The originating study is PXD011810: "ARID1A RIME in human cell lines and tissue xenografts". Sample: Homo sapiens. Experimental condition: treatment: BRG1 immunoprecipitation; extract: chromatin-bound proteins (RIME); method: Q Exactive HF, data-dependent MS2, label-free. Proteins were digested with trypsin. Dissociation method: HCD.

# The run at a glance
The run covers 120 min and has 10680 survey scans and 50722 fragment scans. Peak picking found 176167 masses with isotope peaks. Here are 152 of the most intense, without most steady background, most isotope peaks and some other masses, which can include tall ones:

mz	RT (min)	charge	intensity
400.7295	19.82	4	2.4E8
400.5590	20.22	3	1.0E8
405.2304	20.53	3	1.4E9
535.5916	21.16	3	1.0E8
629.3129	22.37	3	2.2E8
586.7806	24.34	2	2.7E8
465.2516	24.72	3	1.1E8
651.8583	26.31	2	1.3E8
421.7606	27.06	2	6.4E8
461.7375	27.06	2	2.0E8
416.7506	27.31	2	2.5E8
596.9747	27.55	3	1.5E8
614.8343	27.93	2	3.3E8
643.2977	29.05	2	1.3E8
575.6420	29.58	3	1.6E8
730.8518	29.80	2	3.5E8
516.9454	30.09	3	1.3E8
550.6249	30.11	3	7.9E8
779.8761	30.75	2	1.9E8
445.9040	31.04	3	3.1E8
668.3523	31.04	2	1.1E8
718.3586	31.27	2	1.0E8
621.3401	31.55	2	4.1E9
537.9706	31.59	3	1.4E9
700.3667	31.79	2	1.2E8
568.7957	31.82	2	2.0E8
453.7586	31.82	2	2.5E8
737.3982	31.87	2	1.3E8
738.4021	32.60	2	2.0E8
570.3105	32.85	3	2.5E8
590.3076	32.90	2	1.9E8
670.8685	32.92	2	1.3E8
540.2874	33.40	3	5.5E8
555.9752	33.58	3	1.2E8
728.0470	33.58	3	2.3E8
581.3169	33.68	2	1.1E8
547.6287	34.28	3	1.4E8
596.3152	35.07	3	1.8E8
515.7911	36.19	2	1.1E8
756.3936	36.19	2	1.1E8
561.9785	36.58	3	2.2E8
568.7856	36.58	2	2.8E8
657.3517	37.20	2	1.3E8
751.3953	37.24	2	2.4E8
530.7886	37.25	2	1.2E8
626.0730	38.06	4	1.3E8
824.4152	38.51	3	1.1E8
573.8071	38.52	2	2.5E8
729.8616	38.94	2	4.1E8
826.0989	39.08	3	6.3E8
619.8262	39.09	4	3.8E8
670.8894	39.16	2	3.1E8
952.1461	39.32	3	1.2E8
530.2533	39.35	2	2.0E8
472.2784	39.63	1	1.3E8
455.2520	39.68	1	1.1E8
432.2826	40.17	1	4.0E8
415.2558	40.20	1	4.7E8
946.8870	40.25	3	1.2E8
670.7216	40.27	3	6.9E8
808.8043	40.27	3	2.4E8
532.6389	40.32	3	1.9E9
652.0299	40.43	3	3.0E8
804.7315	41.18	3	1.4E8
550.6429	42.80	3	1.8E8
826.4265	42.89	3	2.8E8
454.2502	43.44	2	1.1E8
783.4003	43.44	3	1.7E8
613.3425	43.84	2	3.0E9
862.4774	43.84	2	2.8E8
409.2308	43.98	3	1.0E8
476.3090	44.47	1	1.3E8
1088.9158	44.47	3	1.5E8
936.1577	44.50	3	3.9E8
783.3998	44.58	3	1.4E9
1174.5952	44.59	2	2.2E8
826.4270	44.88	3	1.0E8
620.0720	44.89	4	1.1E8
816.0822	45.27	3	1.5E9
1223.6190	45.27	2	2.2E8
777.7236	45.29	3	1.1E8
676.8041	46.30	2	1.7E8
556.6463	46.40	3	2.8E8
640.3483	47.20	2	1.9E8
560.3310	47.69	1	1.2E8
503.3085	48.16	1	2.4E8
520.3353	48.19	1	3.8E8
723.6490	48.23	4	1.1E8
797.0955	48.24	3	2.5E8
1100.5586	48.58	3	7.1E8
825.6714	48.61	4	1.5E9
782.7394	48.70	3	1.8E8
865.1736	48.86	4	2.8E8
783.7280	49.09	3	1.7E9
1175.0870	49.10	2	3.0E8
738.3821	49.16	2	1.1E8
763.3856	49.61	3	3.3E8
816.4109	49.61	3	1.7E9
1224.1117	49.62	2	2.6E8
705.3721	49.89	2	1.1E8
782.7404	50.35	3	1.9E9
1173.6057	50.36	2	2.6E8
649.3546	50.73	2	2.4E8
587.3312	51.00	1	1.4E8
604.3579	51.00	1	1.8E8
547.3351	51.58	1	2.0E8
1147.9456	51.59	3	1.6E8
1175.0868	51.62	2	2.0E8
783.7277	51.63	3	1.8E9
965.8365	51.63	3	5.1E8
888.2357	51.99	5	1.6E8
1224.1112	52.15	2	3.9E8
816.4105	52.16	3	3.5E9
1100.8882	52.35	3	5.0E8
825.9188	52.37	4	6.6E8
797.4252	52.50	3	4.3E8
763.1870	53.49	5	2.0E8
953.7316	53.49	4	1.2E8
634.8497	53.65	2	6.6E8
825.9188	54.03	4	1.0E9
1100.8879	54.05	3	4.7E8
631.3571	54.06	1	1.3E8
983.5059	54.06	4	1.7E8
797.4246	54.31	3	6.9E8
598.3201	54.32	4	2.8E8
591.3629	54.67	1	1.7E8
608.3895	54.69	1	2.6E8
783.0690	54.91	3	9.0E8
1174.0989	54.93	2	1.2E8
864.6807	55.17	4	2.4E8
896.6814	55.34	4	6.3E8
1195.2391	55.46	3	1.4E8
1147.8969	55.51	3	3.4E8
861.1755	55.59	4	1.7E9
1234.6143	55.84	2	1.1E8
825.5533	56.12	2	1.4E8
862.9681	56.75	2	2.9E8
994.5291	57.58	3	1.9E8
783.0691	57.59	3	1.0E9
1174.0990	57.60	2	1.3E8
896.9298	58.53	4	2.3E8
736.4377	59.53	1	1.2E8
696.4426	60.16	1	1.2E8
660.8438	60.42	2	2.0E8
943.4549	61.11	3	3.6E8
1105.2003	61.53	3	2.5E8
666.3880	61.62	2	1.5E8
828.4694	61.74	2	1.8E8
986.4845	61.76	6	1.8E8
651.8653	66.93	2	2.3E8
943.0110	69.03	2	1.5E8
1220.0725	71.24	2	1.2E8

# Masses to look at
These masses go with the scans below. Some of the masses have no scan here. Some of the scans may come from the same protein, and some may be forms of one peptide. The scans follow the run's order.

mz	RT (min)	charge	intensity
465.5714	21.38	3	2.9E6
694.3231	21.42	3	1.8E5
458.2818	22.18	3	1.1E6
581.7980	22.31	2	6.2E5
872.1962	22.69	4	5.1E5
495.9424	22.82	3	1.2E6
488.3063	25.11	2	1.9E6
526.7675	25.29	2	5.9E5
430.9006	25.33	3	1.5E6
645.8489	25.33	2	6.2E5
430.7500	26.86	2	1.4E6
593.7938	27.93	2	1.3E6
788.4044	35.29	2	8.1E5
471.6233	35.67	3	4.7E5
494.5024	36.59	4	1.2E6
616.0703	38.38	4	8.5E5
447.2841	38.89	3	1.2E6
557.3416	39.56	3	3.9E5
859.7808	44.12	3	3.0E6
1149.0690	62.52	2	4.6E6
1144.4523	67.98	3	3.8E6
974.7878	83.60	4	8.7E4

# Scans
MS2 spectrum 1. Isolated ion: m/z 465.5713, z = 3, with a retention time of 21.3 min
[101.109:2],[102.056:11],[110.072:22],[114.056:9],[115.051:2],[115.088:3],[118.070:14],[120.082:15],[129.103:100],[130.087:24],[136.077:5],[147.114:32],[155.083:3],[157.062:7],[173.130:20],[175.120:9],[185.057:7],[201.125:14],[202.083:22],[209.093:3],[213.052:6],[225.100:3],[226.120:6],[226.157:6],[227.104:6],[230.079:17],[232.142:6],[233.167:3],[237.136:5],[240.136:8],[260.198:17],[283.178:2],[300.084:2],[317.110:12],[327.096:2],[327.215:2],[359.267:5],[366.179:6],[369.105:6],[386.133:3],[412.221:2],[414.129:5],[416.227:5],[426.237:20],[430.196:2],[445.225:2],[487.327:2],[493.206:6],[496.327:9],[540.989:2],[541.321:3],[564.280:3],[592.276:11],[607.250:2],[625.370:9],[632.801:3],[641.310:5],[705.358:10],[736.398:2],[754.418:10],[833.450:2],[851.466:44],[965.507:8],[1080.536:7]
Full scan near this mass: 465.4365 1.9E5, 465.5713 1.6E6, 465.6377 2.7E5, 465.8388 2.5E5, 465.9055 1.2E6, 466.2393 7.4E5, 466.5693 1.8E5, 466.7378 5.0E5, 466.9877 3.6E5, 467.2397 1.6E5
Identified fragments:
147.114 → y1
260.198 → y2
359.267 → y3
496.327 → y4
625.370 → y5
754.418 → y6
851.466 → y7
426.237 → y7++
965.507 → y8
1080.536 → y9
641.310 → y11++
201.125 → b2
430.196 → b4
129.103 → y1-H2O
130.087 → y1-NH3
736.398 → y6-H2O
833.450 → y7-H2O
632.801 → y11-NH3++
173.130 → a2
202.083 → internal-SN
209.093 → internal-PE-H2O
227.104 → internal-PE
230.079 → internal-ND
237.136 → internal-HV
317.110 → internal-SND
366.179 → internal-EHV
493.206 → internal-PEEH
592.276 → internal-PEEHV
705.358 → internal-PEEHVL
101.109 → immonium K
102.056 → immonium E
110.072 → immonium H
Top candidate: ISNDNPEEHVLK (secure)
From: Activity-dependent neuroprotector homeobox protein (ADNP, Q9H2P0)

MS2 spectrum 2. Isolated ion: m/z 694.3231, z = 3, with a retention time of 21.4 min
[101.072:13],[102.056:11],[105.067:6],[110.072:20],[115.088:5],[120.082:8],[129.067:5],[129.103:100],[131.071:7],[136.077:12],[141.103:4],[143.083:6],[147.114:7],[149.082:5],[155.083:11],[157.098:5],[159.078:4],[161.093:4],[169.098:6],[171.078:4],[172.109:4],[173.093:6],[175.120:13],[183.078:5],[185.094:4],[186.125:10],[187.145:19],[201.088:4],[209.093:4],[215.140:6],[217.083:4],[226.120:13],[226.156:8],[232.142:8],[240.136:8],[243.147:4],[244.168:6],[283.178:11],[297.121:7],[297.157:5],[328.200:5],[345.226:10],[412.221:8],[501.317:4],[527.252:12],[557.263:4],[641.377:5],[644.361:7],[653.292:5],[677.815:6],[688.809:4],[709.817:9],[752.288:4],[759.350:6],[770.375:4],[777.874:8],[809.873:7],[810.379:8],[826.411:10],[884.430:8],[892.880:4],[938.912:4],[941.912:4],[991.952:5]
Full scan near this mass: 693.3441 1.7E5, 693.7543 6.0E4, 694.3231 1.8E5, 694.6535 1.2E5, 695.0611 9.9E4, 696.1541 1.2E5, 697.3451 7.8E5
Identified fragments:
175.120 → y1
557.263 → y9++
709.817 → y12++
759.350 → y13++
809.873 → y14++
201.088 → b2
677.815 → y12-CH4SO++
777.874 → y14-CH4SO++
183.078 → b2-H2O
297.121 → b3-H2O
102.056 → a1
173.093 → a2
101.072 → immonium Q
110.072 → immonium H
120.082 → immonium F
810.379 → y14++ iso1
Top candidate: EANFTVSSMHGDM[Oxidation]PQKER selected as M+1 (favoured) / EANFTVSSM[Oxidation]HGDMPQKER selected as M+1 (outside chance)
The site of the modification is ambiguous.
From: Eukaryotic initiation factor 4A-III (EIF4A3, P38919), if the peptide is right

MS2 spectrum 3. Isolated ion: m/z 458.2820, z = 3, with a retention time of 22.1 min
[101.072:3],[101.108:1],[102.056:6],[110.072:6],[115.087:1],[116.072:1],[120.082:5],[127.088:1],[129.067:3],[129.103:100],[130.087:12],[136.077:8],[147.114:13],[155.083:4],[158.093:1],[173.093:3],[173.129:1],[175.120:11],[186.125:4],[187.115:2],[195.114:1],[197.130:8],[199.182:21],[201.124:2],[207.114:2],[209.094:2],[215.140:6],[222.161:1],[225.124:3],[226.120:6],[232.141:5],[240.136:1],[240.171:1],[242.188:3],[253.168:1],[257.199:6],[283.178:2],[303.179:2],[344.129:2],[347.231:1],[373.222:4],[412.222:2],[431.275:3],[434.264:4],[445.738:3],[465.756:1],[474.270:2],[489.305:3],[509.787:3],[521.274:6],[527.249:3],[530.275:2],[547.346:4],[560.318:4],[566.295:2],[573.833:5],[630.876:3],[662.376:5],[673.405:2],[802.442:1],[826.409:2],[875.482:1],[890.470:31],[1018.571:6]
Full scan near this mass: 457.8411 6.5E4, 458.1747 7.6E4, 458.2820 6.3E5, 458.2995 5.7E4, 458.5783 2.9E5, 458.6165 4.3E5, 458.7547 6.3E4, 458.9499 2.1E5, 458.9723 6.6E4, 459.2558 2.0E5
Identified fragments:
147.114 → y1
347.231 → y3
434.264 → y4
547.346 → y5
662.376 → y6
890.470 → y8
445.738 → y8++
1018.571 → y9
509.787 → y9++
573.833 → y10++
242.188 → b4++
129.103 → y1-H2O
130.087 → y1-NH3
199.182 → a2
344.129 → internal-PMD
101.108 → immonium K
Top candidate: IIKKPMDLSTVK (secure)
From: E3 ubiquitin-protein ligase TRIM33 (TRIM33, Q9UPN9)
Likely interfering peptide: ELAEQELEKQR [z=3] - y1 175.120, y2 303.179, y3 431.275, y4 560.318, y5 673.405, y6 802.442

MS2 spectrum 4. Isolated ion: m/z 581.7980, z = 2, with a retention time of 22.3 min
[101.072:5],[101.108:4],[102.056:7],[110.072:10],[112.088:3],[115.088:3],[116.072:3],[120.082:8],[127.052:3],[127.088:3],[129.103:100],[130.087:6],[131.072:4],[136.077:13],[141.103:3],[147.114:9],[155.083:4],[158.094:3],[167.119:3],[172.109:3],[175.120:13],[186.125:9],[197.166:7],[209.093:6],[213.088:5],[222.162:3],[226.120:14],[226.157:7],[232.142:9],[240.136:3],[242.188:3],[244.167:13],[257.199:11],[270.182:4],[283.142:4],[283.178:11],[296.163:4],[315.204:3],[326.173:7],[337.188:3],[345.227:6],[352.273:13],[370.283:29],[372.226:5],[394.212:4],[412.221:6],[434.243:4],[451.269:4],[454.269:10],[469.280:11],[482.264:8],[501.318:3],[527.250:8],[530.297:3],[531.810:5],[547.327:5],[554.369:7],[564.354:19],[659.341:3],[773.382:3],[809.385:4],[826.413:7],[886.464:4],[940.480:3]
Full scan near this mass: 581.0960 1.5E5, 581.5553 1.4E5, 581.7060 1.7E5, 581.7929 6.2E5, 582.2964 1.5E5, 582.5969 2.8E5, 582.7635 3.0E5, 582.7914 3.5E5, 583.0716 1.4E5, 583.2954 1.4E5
Identified fragments:
175.120 → y1
242.188 → b2
530.297 → b6
659.341 → b7
773.382 → b8
158.094 → y1-NH3
101.108 → a1
102.056 → immonium E
112.088 → immonium R-NH3
Top candidate: KLSGSGENTNR (favoured)
From: Olfactory receptor 4M2 (OR4M2, Q8NGB6) (or a close relative), if the peptide is right

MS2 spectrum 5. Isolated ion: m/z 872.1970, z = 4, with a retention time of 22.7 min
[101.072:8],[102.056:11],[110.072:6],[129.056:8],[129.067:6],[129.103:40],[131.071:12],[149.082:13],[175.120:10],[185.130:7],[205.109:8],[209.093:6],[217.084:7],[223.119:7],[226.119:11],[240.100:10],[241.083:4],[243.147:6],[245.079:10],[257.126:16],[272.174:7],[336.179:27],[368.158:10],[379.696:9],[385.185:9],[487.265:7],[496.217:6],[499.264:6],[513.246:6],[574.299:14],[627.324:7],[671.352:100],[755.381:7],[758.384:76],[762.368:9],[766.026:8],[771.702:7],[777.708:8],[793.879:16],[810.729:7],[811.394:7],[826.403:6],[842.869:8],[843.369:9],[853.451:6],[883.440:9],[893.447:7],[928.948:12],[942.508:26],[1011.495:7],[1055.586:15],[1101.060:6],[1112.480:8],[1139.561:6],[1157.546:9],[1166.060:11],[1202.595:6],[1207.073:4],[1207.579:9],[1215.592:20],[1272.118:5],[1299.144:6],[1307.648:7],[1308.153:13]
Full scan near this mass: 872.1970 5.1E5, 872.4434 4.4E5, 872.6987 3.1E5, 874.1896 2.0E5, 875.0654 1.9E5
Identified fragments:
175.120 → y1
272.174 → y2
487.265 → y4
574.299 → y5
671.352 → y6
336.179 → y6++
758.384 → y7
379.696 → y7++
942.508 → y9
1055.586 → y10
853.451 → y16++
243.147 → b2
499.264 → b4
627.324 → b5
755.381 → b6
883.440 → b7
1011.495 → b8
1139.561 → b9
762.368 → b12++
826.403 → b13++
1166.060 → b19++
777.708 → b19+++
1215.592 → b20++
810.729 → b20+++
1307.648 → b22++
1101.060 → y20-NH3++
226.119 → b2-NH3
1157.546 → b19-NH3++
1207.073 → b20-NH3++
1299.144 → b22-NH3++
185.130 → internal-LA
257.126 → internal-QQ
385.185 → internal-QQQ
513.246 → internal-QQQQ
101.072 → immonium Q
110.072 → immonium H
1207.579 → b20-NH3++ iso1
1308.153 → b22++ iso1
Top candidate: NKQQQQQQQQQQQQQQHSAVLALSPSQSPR selected as M+1 (secure)
From: Histone-lysine N-methyltransferase 2D (KMT2D, O14686)

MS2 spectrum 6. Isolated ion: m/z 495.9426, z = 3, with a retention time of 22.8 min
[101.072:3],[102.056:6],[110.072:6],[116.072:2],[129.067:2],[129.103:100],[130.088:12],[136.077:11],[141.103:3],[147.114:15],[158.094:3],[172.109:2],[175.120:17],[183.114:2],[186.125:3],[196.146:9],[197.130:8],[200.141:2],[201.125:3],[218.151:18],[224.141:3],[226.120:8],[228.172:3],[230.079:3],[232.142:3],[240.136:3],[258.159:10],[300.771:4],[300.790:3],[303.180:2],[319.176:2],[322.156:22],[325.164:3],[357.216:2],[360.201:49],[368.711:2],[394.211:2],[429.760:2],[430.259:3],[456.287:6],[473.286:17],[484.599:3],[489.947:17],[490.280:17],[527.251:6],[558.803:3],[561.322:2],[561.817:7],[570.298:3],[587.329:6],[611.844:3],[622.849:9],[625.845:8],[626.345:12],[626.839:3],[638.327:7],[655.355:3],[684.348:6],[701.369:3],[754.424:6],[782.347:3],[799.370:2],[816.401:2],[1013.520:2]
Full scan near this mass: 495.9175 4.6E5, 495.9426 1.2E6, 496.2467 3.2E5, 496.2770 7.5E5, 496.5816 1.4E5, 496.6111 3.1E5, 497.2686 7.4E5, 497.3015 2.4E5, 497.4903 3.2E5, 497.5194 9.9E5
Identified fragments:
175.120 → y1
303.180 → y2
360.201 → y3
473.286 → y4
587.329 → y5
701.369 → y6
816.401 → y7
228.172 → b2
357.216 → b3
456.287 → b4
158.094 → y1-NH3
570.298 → y5-NH3
684.348 → y6-NH3
799.370 → y7-NH3
101.072 → immonium Q
102.056 → immonium E
Top candidate: VKEVLTDNNLGQR (secure)
From: Homeobox protein cut-like 1 (CUX1, P39880) (or a close relative)

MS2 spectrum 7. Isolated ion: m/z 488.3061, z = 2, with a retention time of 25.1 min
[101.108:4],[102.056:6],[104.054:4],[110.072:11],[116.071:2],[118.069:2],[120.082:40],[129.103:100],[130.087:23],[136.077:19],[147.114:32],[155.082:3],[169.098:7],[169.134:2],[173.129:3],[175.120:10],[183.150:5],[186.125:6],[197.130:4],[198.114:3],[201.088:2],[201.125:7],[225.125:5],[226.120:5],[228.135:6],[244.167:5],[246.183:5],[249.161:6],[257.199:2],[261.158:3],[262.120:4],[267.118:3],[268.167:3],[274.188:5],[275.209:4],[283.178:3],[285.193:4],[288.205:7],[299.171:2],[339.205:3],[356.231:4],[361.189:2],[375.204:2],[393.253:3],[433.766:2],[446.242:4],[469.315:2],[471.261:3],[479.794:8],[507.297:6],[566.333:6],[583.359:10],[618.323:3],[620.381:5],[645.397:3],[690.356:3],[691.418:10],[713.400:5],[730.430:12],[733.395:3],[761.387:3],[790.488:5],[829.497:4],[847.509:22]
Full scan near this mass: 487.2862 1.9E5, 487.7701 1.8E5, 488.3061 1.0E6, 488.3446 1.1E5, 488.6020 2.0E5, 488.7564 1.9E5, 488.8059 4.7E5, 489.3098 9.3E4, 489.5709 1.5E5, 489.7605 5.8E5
Identified fragments:
147.114 → y1
246.183 → y2
393.253 → y3
507.297 → y4
620.381 → y5
691.418 → y6
790.488 → y7
847.509 → y8
186.125 → b2
285.193 → b3
356.231 → b4
469.315 → b5
583.359 → b6
730.430 → b7
829.497 → b8
129.103 → y1-H2O
130.087 → y1-NH3
169.098 → b2-NH3
268.167 → b3-NH3
339.205 → b4-NH3
566.333 → b6-NH3
283.178 → b6-H2O++
713.400 → b7-NH3
101.108 → a1
257.199 → a3
479.794 → precursor-NH3++
228.135 → internal-IN
262.120 → internal-NF
299.171 → internal-AIN
361.189 → internal-NFV
375.204 → internal-INF
446.242 → internal-AINF
120.082 → immonium F
Top candidate: KGVAINFVK (secure)
From: Eukaryotic initiation factor 4A-III (EIF4A3, P38919)

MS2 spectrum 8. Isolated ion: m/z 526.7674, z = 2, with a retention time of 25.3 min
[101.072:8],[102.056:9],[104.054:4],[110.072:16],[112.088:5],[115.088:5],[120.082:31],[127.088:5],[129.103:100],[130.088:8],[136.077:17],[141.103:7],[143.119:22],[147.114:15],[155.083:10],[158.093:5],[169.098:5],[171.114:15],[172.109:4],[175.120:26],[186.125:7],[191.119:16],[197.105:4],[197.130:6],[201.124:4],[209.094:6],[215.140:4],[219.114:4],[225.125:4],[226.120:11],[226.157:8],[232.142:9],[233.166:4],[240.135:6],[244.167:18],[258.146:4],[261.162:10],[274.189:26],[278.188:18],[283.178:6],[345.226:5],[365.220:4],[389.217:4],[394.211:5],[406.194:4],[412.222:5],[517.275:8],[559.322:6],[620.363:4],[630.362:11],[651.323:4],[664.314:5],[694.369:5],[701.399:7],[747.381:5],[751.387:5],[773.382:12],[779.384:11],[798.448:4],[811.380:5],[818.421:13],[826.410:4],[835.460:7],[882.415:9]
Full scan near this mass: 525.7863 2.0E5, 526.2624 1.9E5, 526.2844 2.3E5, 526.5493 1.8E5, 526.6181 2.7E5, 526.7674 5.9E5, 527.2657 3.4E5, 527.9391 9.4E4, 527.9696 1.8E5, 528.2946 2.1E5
Identified fragments:
175.120 → y1
274.189 → y2
517.275 → y4
664.314 → y5
811.380 → y6
406.194 → y6++
882.415 → y7
171.114 → b2
389.217 → b4
158.093 → y1-NH3
747.381 → y6-CH4SO
818.421 → y7-CH4SO
143.119 → a2
101.072 → immonium Q
104.054 → immonium M
112.088 → immonium R-NH3
120.082 → immonium F
Top candidate: AVAFM[Oxidation]DQVR (secure)
From: Nuclear receptor subfamily 2 group F member 6 (NR2F6, P10588)

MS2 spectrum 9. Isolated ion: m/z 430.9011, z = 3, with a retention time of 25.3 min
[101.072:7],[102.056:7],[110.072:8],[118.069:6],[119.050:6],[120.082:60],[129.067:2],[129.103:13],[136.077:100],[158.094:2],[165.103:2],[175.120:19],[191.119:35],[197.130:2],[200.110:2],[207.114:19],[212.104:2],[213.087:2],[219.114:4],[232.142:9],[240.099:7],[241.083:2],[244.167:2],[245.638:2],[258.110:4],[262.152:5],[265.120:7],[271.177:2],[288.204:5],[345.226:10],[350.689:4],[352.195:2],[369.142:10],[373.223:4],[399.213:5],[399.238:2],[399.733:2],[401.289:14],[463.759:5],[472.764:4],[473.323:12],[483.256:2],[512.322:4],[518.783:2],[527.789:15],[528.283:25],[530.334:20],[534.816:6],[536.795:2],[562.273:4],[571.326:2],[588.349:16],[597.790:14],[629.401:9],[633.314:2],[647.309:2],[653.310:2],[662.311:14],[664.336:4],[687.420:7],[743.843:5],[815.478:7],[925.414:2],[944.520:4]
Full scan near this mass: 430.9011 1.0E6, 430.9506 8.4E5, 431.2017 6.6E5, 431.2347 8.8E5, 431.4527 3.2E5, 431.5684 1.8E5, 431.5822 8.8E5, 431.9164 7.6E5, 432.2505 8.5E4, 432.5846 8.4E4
Identified fragments:
175.120 → y1
232.142 → y2
345.226 → y3
473.323 → y4
588.349 → y5
687.420 → y6
815.478 → y7
944.520 → y8
472.764 → y8++
536.795 → y9++
219.114 → b2
158.094 → y1-NH3
571.326 → y5-NH3
399.238 → y7-H2O++
399.733 → y7-NH3++
463.759 → y8-H2O++
527.789 → y9-H2O++
528.283 → y9-NH3++
191.119 → a2
240.099 → internal-QE-H2O
258.110 → internal-QE
101.072 → immonium Q
102.056 → immonium E
120.082 → immonium F
Top candidate: AFQEQVDKLGR (secure)
From: Nuclear receptor subfamily 2 group F member 6 (NR2F6, P10588)

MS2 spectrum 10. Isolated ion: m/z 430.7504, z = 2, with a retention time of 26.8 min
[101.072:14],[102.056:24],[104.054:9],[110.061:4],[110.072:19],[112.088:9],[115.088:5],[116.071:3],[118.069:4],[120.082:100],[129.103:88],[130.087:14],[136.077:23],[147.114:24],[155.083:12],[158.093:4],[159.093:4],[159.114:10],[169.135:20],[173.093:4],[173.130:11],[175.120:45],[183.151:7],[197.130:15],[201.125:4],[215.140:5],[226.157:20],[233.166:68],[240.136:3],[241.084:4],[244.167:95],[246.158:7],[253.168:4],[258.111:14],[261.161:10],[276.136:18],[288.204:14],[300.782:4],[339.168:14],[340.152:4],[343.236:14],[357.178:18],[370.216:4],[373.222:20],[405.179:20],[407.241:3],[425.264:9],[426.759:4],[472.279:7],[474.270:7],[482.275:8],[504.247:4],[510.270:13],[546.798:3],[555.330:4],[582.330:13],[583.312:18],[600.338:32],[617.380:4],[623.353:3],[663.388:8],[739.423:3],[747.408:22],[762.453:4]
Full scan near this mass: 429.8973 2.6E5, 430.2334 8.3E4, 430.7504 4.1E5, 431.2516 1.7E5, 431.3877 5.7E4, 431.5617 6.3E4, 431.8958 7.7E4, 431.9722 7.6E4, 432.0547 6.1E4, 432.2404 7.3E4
Identified fragments:
147.114 → y1
244.167 → y2
343.236 → y3
472.279 → y4
600.338 → y5
747.408 → y6
261.161 → b2
129.103 → y1-H2O
130.087 → y1-NH3
226.157 → y2-H2O
582.330 → y5-H2O
583.312 → y5-NH3
233.166 → a2
169.135 → internal-VP-CO
197.130 → internal-VP
258.111 → internal-QE
276.136 → internal-FQ
339.168 → internal-QEV-H2O
357.178 → internal-QEV
405.179 → internal-FQE
504.247 → internal-FQEV
101.072 → immonium Q
102.056 → immonium E
120.082 → immonium F
Top candidate: LFQEVPK (secure)
From: Homeobox protein cut-like 1 (CUX1, P39880) (or a close relative)

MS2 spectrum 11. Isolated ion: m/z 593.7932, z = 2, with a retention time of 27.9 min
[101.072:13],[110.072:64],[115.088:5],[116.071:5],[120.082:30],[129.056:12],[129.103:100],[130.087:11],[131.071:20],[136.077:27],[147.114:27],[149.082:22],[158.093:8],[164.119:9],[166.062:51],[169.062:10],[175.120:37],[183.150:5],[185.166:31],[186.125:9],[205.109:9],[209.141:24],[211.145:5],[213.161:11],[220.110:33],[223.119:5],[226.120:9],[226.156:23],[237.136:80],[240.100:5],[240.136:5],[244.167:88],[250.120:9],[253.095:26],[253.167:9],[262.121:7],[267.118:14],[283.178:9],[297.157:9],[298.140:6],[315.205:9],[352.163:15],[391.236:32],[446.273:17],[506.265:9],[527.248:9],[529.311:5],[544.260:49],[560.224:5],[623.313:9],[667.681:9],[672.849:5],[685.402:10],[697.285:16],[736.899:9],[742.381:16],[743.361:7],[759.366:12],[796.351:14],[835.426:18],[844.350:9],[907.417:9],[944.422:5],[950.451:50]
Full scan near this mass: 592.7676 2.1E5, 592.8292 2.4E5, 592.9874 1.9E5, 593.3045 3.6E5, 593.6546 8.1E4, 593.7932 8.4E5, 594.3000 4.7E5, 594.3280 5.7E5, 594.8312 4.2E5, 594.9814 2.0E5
Identified fragments:
147.114 → y1
244.167 → y2
391.236 → y3
506.265 → y4
835.426 → y7
950.451 → y8
544.260 → y9++
237.136 → b2
352.163 → b3
796.351 → b7
129.103 → y1-H2O
130.087 → y1-NH3
226.156 → y2-H2O
209.141 → a2
253.095 → internal-HD
110.072 → immonium H
120.082 → immonium F
Top candidate: VHDSLEDFPK (secure)
From: Trans-acting T-cell-specific transcription factor GATA-3 (GATA3, P23771)

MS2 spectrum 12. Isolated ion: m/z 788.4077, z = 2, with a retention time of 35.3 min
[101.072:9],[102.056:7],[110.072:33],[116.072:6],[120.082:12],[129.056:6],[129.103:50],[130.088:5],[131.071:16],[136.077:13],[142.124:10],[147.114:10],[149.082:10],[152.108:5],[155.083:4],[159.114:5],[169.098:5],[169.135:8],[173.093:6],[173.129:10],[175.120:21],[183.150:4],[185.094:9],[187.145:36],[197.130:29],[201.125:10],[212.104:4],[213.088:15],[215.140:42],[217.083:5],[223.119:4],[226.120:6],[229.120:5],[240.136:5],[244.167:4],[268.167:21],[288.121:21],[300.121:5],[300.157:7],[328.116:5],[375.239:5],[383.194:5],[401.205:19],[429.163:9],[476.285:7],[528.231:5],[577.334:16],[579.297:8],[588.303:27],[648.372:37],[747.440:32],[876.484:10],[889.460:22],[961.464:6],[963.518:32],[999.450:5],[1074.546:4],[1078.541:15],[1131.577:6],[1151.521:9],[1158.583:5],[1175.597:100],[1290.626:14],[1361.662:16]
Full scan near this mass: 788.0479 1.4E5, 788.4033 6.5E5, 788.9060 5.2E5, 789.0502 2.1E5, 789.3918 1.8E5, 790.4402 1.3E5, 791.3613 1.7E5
Identified fragments:
175.120 → y1
375.239 → y3
476.285 → y4
577.334 → y5
648.372 → y6
747.440 → y7
876.484 → y8
963.518 → y9
1078.541 → y10
1175.597 → y11
588.303 → y11++
1290.626 → y12
1361.662 → y13
215.140 → b2
401.205 → b4
579.297 → y11-H2O++
197.130 → b2-H2O
268.167 → b3-H2O
383.194 → b4-H2O
187.145 → a2
155.083 → internal-TA-H2O
173.093 → internal-TA
173.129 → internal-SL-CO
185.094 → internal-DP-CO
201.125 → internal-SL
213.088 → internal-DP
217.083 → internal-SE
229.120 → internal-EV
288.121 → internal-TAD
300.121 → internal-PDS
300.157 → internal-EVA
328.116 → internal-DPD
429.163 → internal-PDSE
528.231 → internal-PDSEV
102.056 → immonium E
Top candidate: LTADPDSEVATTSLR (probable)
From: E3 SUMO-protein ligase PIAS3 (PIAS3, Q9Y6X2)

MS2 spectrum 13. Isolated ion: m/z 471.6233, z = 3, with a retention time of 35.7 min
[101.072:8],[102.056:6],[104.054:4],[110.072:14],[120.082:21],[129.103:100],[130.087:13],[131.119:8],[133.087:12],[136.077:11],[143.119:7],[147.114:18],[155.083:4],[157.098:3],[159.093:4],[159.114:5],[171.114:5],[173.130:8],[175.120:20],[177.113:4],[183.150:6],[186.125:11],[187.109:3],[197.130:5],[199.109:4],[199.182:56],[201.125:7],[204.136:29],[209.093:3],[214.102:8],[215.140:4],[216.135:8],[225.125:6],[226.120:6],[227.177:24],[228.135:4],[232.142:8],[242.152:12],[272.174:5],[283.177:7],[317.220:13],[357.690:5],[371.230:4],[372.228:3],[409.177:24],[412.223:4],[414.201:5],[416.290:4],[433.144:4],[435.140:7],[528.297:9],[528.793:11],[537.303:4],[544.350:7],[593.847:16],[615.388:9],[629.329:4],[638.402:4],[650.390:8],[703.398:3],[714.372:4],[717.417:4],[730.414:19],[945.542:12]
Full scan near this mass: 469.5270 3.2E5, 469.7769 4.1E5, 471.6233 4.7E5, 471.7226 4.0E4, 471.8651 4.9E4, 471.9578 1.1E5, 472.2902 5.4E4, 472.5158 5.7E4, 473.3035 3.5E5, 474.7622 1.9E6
Identified fragments:
147.114 → y1
204.136 → y2
317.220 → y3
159.114 → y3++
416.290 → y4
544.350 → y6
615.388 → y7
730.414 → y8
945.542 → y10
537.303 → y11++
593.847 → y12++
650.390 → y13++
227.177 → b2
129.103 → y1-H2O
130.087 → y1-NH3
186.125 → y2-H2O
187.109 → y2-NH3
528.297 → y11-H2O++
528.793 → y11-NH3++
199.182 → a2
228.135 → internal-GAV
101.072 → immonium Q
Top candidate: ILLQSKN[Deamidated]AGAVIGK (secure)
From: Heterogeneous nuclear ribonucleoprotein K (HNRNPK, P61978)

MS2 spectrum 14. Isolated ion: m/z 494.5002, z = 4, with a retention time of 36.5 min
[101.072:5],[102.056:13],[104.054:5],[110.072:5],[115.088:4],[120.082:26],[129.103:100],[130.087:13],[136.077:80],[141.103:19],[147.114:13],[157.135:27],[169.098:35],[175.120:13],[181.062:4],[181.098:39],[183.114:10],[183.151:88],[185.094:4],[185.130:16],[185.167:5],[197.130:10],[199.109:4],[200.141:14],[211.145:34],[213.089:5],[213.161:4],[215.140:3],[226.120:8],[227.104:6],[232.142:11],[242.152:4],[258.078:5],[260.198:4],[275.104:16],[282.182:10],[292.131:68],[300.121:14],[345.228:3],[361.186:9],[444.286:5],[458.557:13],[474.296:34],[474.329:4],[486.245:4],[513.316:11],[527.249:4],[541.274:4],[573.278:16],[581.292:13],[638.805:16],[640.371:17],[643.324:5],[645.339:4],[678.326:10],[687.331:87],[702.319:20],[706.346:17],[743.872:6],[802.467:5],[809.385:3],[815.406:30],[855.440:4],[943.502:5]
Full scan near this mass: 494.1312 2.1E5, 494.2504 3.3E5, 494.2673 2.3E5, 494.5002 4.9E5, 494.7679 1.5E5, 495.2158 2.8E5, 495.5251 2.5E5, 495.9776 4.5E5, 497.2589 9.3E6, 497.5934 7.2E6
Identified fragments:
175.120 → y1
486.245 → y4
573.278 → y5
702.319 → y6
815.406 → y7
943.502 → y8
581.292 → y10++
638.805 → y11++
687.331 → y12++
458.557 → y12+++
743.872 → y13++
292.131 → b2
678.326 → y12-H2O++
275.104 → b2-NH3
300.121 → internal-PDS
101.072 → immonium Q
102.056 → immonium E
104.054 → immonium M
110.072 → immonium H
136.077 → immonium Y
Top candidate: YQVPLPDSMKLESSHSR selected as M+1 (secure)
From: Trans-acting T-cell-specific transcription factor GATA-3 (GATA3, P23771)

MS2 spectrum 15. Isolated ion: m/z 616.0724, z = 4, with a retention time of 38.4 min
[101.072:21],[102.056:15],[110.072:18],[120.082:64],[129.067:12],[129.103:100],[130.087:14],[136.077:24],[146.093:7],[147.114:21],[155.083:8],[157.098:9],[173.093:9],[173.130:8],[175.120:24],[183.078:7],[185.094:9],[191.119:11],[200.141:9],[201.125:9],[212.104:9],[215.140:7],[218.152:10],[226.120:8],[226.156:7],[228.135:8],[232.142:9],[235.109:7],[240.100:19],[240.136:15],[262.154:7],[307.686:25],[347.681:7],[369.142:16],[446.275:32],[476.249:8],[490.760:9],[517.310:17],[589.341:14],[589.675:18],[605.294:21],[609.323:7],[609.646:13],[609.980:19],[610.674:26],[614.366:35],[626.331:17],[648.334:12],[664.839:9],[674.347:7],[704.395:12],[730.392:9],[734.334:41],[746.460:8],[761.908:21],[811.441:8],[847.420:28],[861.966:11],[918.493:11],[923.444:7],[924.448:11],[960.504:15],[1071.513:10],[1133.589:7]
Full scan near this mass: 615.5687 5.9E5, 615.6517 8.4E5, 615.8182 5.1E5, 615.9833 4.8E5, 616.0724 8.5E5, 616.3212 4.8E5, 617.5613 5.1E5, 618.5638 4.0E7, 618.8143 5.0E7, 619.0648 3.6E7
Identified fragments:
175.120 → y1
262.154 → y2
446.275 → y4
517.310 → y5
614.366 → y6
307.686 → y6++
924.448 → b8
1071.513 → b9
923.444 → b16++
240.136 → internal-PAA
102.056 → immonium E
110.072 → immonium H
120.082 → immonium F
Top candidate: KVHDSLEDFPKNSSFNPAALSR selected as M+2 (probable)
From: Trans-acting T-cell-specific transcription factor GATA-3 (GATA3, P23771)

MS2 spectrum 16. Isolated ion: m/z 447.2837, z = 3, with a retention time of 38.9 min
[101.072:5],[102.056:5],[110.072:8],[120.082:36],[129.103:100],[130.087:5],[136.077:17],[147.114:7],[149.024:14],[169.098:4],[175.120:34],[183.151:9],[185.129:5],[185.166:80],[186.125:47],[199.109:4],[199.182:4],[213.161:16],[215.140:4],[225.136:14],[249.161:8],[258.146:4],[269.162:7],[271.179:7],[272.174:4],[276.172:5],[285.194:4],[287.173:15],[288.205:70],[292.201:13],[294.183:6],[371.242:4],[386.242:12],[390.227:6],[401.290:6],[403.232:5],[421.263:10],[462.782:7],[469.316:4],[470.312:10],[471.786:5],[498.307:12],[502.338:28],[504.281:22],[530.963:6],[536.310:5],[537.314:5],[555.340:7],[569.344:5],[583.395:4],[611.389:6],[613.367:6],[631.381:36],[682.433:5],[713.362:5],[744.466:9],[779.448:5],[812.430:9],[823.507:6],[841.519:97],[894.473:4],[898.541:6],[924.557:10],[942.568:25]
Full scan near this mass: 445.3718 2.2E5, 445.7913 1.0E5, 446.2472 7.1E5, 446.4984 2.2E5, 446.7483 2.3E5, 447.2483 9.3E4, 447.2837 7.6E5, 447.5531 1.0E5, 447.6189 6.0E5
Identified fragments:
175.120 → y1
288.205 → y2
401.290 → y3
502.338 → y4
631.381 → y5
744.466 → y6
841.519 → y7
421.263 → y7++
942.568 → y8
471.786 → y8++
213.161 → b2
271.179 → y2-NH3
613.367 → y5-H2O
823.507 → y7-H2O
924.557 → y8-H2O
462.782 → y8-H2O++
555.340 → y10-H2O++
185.166 → a2
186.125 → internal-GK
199.109 → internal-TP
215.140 → internal-TL
269.162 → internal-GKT-H2O
285.194 → internal-VGK
287.173 → internal-GKT
386.242 → internal-VGKT
102.056 → immonium E
Top candidate: LVGKTPIETLIR (secure)
From: Nuclear receptor subfamily 2 group F member 6 (NR2F6, P10588) (or a close relative)

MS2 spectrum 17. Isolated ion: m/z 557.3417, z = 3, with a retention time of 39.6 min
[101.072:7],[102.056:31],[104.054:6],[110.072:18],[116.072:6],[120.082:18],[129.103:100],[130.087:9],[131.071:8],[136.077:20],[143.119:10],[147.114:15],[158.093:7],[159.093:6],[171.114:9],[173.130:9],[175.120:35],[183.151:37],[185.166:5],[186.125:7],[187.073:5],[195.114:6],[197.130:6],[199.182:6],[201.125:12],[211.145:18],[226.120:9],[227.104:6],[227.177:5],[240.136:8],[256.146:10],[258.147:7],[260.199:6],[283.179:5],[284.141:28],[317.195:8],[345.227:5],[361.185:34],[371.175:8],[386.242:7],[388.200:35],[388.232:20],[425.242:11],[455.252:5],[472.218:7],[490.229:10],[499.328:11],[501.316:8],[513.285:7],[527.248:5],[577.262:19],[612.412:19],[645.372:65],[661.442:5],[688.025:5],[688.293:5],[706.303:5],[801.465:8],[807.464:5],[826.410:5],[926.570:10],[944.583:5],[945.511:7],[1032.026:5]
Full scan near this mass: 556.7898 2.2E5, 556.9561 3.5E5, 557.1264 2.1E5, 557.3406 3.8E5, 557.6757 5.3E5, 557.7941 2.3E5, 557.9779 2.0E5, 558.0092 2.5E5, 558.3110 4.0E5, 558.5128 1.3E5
Identified fragments:
175.120 → y1
317.195 → y3
388.232 → y4
501.316 → y5
645.372 → y7
801.465 → y9
945.511 → y11
386.242 → b4
499.328 → b5
612.412 → b6
926.570 → b10
158.093 → y1-NH3
240.136 → internal-IGS-H2O
258.147 → internal-IGS
Top candidate: TGKVIIIGSGVSGLAAAR (secure)
From: Lysine-specific histone demethylase 1A (KDM1A, O60341)

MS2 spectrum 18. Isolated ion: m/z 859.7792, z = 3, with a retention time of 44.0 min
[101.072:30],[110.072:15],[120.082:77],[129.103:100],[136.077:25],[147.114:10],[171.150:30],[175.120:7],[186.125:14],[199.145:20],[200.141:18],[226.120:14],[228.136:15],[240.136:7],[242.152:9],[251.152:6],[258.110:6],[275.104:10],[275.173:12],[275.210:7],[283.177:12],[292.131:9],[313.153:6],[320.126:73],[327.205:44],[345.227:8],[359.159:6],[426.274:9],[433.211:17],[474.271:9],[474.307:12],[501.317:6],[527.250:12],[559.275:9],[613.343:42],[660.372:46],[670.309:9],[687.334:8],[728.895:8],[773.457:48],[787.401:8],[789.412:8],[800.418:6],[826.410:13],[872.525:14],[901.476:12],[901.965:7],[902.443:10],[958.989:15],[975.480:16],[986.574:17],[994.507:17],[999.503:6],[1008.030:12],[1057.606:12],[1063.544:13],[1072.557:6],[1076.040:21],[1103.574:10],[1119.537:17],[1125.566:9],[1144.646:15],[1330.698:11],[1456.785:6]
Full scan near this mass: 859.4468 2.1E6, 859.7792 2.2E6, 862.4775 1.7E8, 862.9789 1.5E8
Identified fragments:
147.114 → y1
275.173 → y3
474.271 → y5
789.412 → y8
975.480 → y10
1103.574 → y11
1330.698 → y13
901.476 → y17++
958.989 → y18++
994.507 → y19++
1076.040 → y20++
1125.566 → y21++
199.145 → b2
327.205 → b3
426.274 → b4
660.372 → b6
129.103 → y1-H2O
186.125 → y2-H2O
171.150 → a2
359.159 → internal-TQE
101.072 → immonium Q
136.077 → immonium Y
Top candidate: VVQVYADTQEINLKADSEVAQAGK selected as M+1 (probable)
From: E3 ubiquitin-protein ligase TRIM33 (TRIM33, Q9UPN9)

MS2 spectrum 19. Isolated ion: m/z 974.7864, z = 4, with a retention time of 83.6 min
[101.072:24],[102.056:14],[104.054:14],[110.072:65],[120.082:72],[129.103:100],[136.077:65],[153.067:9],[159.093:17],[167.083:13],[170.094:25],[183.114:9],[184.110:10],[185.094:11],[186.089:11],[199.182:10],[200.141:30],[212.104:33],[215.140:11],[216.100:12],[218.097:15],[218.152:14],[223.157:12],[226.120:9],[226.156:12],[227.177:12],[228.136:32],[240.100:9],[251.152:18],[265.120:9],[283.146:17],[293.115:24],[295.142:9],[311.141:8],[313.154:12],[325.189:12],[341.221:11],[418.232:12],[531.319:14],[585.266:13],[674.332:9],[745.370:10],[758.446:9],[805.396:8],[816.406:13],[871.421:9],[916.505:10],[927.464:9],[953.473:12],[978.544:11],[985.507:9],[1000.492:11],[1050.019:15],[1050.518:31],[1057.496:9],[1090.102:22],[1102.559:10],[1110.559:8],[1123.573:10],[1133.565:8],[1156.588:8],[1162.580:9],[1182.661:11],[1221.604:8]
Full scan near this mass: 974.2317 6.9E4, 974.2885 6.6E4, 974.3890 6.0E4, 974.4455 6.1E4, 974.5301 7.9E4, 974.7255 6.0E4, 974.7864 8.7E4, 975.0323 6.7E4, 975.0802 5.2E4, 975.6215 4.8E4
Identified fragments:
674.332 → y6
745.370 → y7
816.406 → y8
953.473 → y9
1123.573 → y11
916.505 → y19++
1090.102 → y22++
183.114 → b2-H2O
585.266 → b5-H2O
101.072 → immonium Q
102.056 → immonium E
104.054 → immonium M
110.072 → immonium H
120.082 → immonium F
159.093 → immonium W
Top candidate: LSWSELFVLNAAQAALPLHTAPLLAAAGLHAAPMAAER selected as M+3 (uncertain) / LSWSELFVLN[Deamidated]AAQAALPLHTAPLLAAAGLHAAPMAAER selected as M+2 (outside chance)
The 1 Da shift has two readings: isotope or deamidation.
From: Nuclear receptor subfamily 2 group F member 6 (NR2F6, P10588), if the peptide is right

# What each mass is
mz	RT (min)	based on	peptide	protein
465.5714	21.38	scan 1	ISNDNPEEHVLK	ADNP
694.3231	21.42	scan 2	EANFTVSSMHGDM[Oxidation]PQKER selected as M+1 (uncertain)	EIF4A3, if the peptide is right
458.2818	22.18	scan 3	IIKKPMDLSTVK	TRIM33
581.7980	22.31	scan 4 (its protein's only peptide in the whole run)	KLSGSGENTNR (uncertain)	OR4M2 (or a close relative), if the peptide is right (rests on one peptide)
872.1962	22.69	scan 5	NKQQQQQQQQQQQQQQHSAVLALSPSQSPR selected as M+1	KMT2D
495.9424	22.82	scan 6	VKEVLTDNNLGQR	CUX1 (or a close relative)
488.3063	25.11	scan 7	KGVAINFVK	EIF4A3
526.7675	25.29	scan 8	AVAFM[Oxidation]DQVR	NR2F6
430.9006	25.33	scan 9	AFQEQVDKLGR	NR2F6
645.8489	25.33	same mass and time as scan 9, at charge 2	AFQEQVDKLGR	NR2F6
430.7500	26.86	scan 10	LFQEVPK	CUX1 (or a close relative)
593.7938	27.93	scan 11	VHDSLEDFPK	GATA3
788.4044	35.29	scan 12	LTADPDSEVATTSLR	PIAS3
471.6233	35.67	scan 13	ILLQSKN[Deamidated]AGAVIGK	HNRNPK
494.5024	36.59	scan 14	YQVPLPDSMKLESSHSR selected as M+1	GATA3
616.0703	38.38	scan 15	KVHDSLEDFPKNSSFNPAALSR selected as M+2	GATA3
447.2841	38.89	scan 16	LVGKTPIETLIR	NR2F6 (or a close relative)
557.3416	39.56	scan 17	TGKVIIIGSGVSGLAAAR	KDM1A
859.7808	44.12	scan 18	VVQVYADTQEINLKADSEVAQAGK selected as M+1	TRIM33
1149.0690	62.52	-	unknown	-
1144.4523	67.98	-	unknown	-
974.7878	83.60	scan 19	LSWSELFVLNAAQAALPLHTAPLLAAAGLHAAPMAAER selected as M+3 (uncertain)	NR2F6, if the peptide is right

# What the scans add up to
- Scans 3 and 18: 2 peptides of E3 ubiquitin-protein ligase TRIM33 (TRIM33, Q9UPN9). These scans cover residues 996-1007 and 1044-1067 of its 1127 residues.
- Scans 6 and 10: 2 peptides of Homeobox protein cut-like 1 (CUX1, P39880). These scans cover residues 641-647 and 1135-1147 of its 1505 residues. Each could also come from a close relative.
- Scans 8, 9 and 16: 3 peptides of Nuclear receptor subfamily 2 group F member 6 (NR2F6, P10588). These scans cover residues 275-294 and 376-387 of its 404 residues. 1 of the peptides could also come from a close relative. Scan 19 may belong here too.
- Scans 11, 14 and 15: 3 peptides of Trans-acting T-cell-specific transcription factor GATA-3 (GATA3, P23771). These scans cover residues 186-202 and 377-398 of its 443 residues.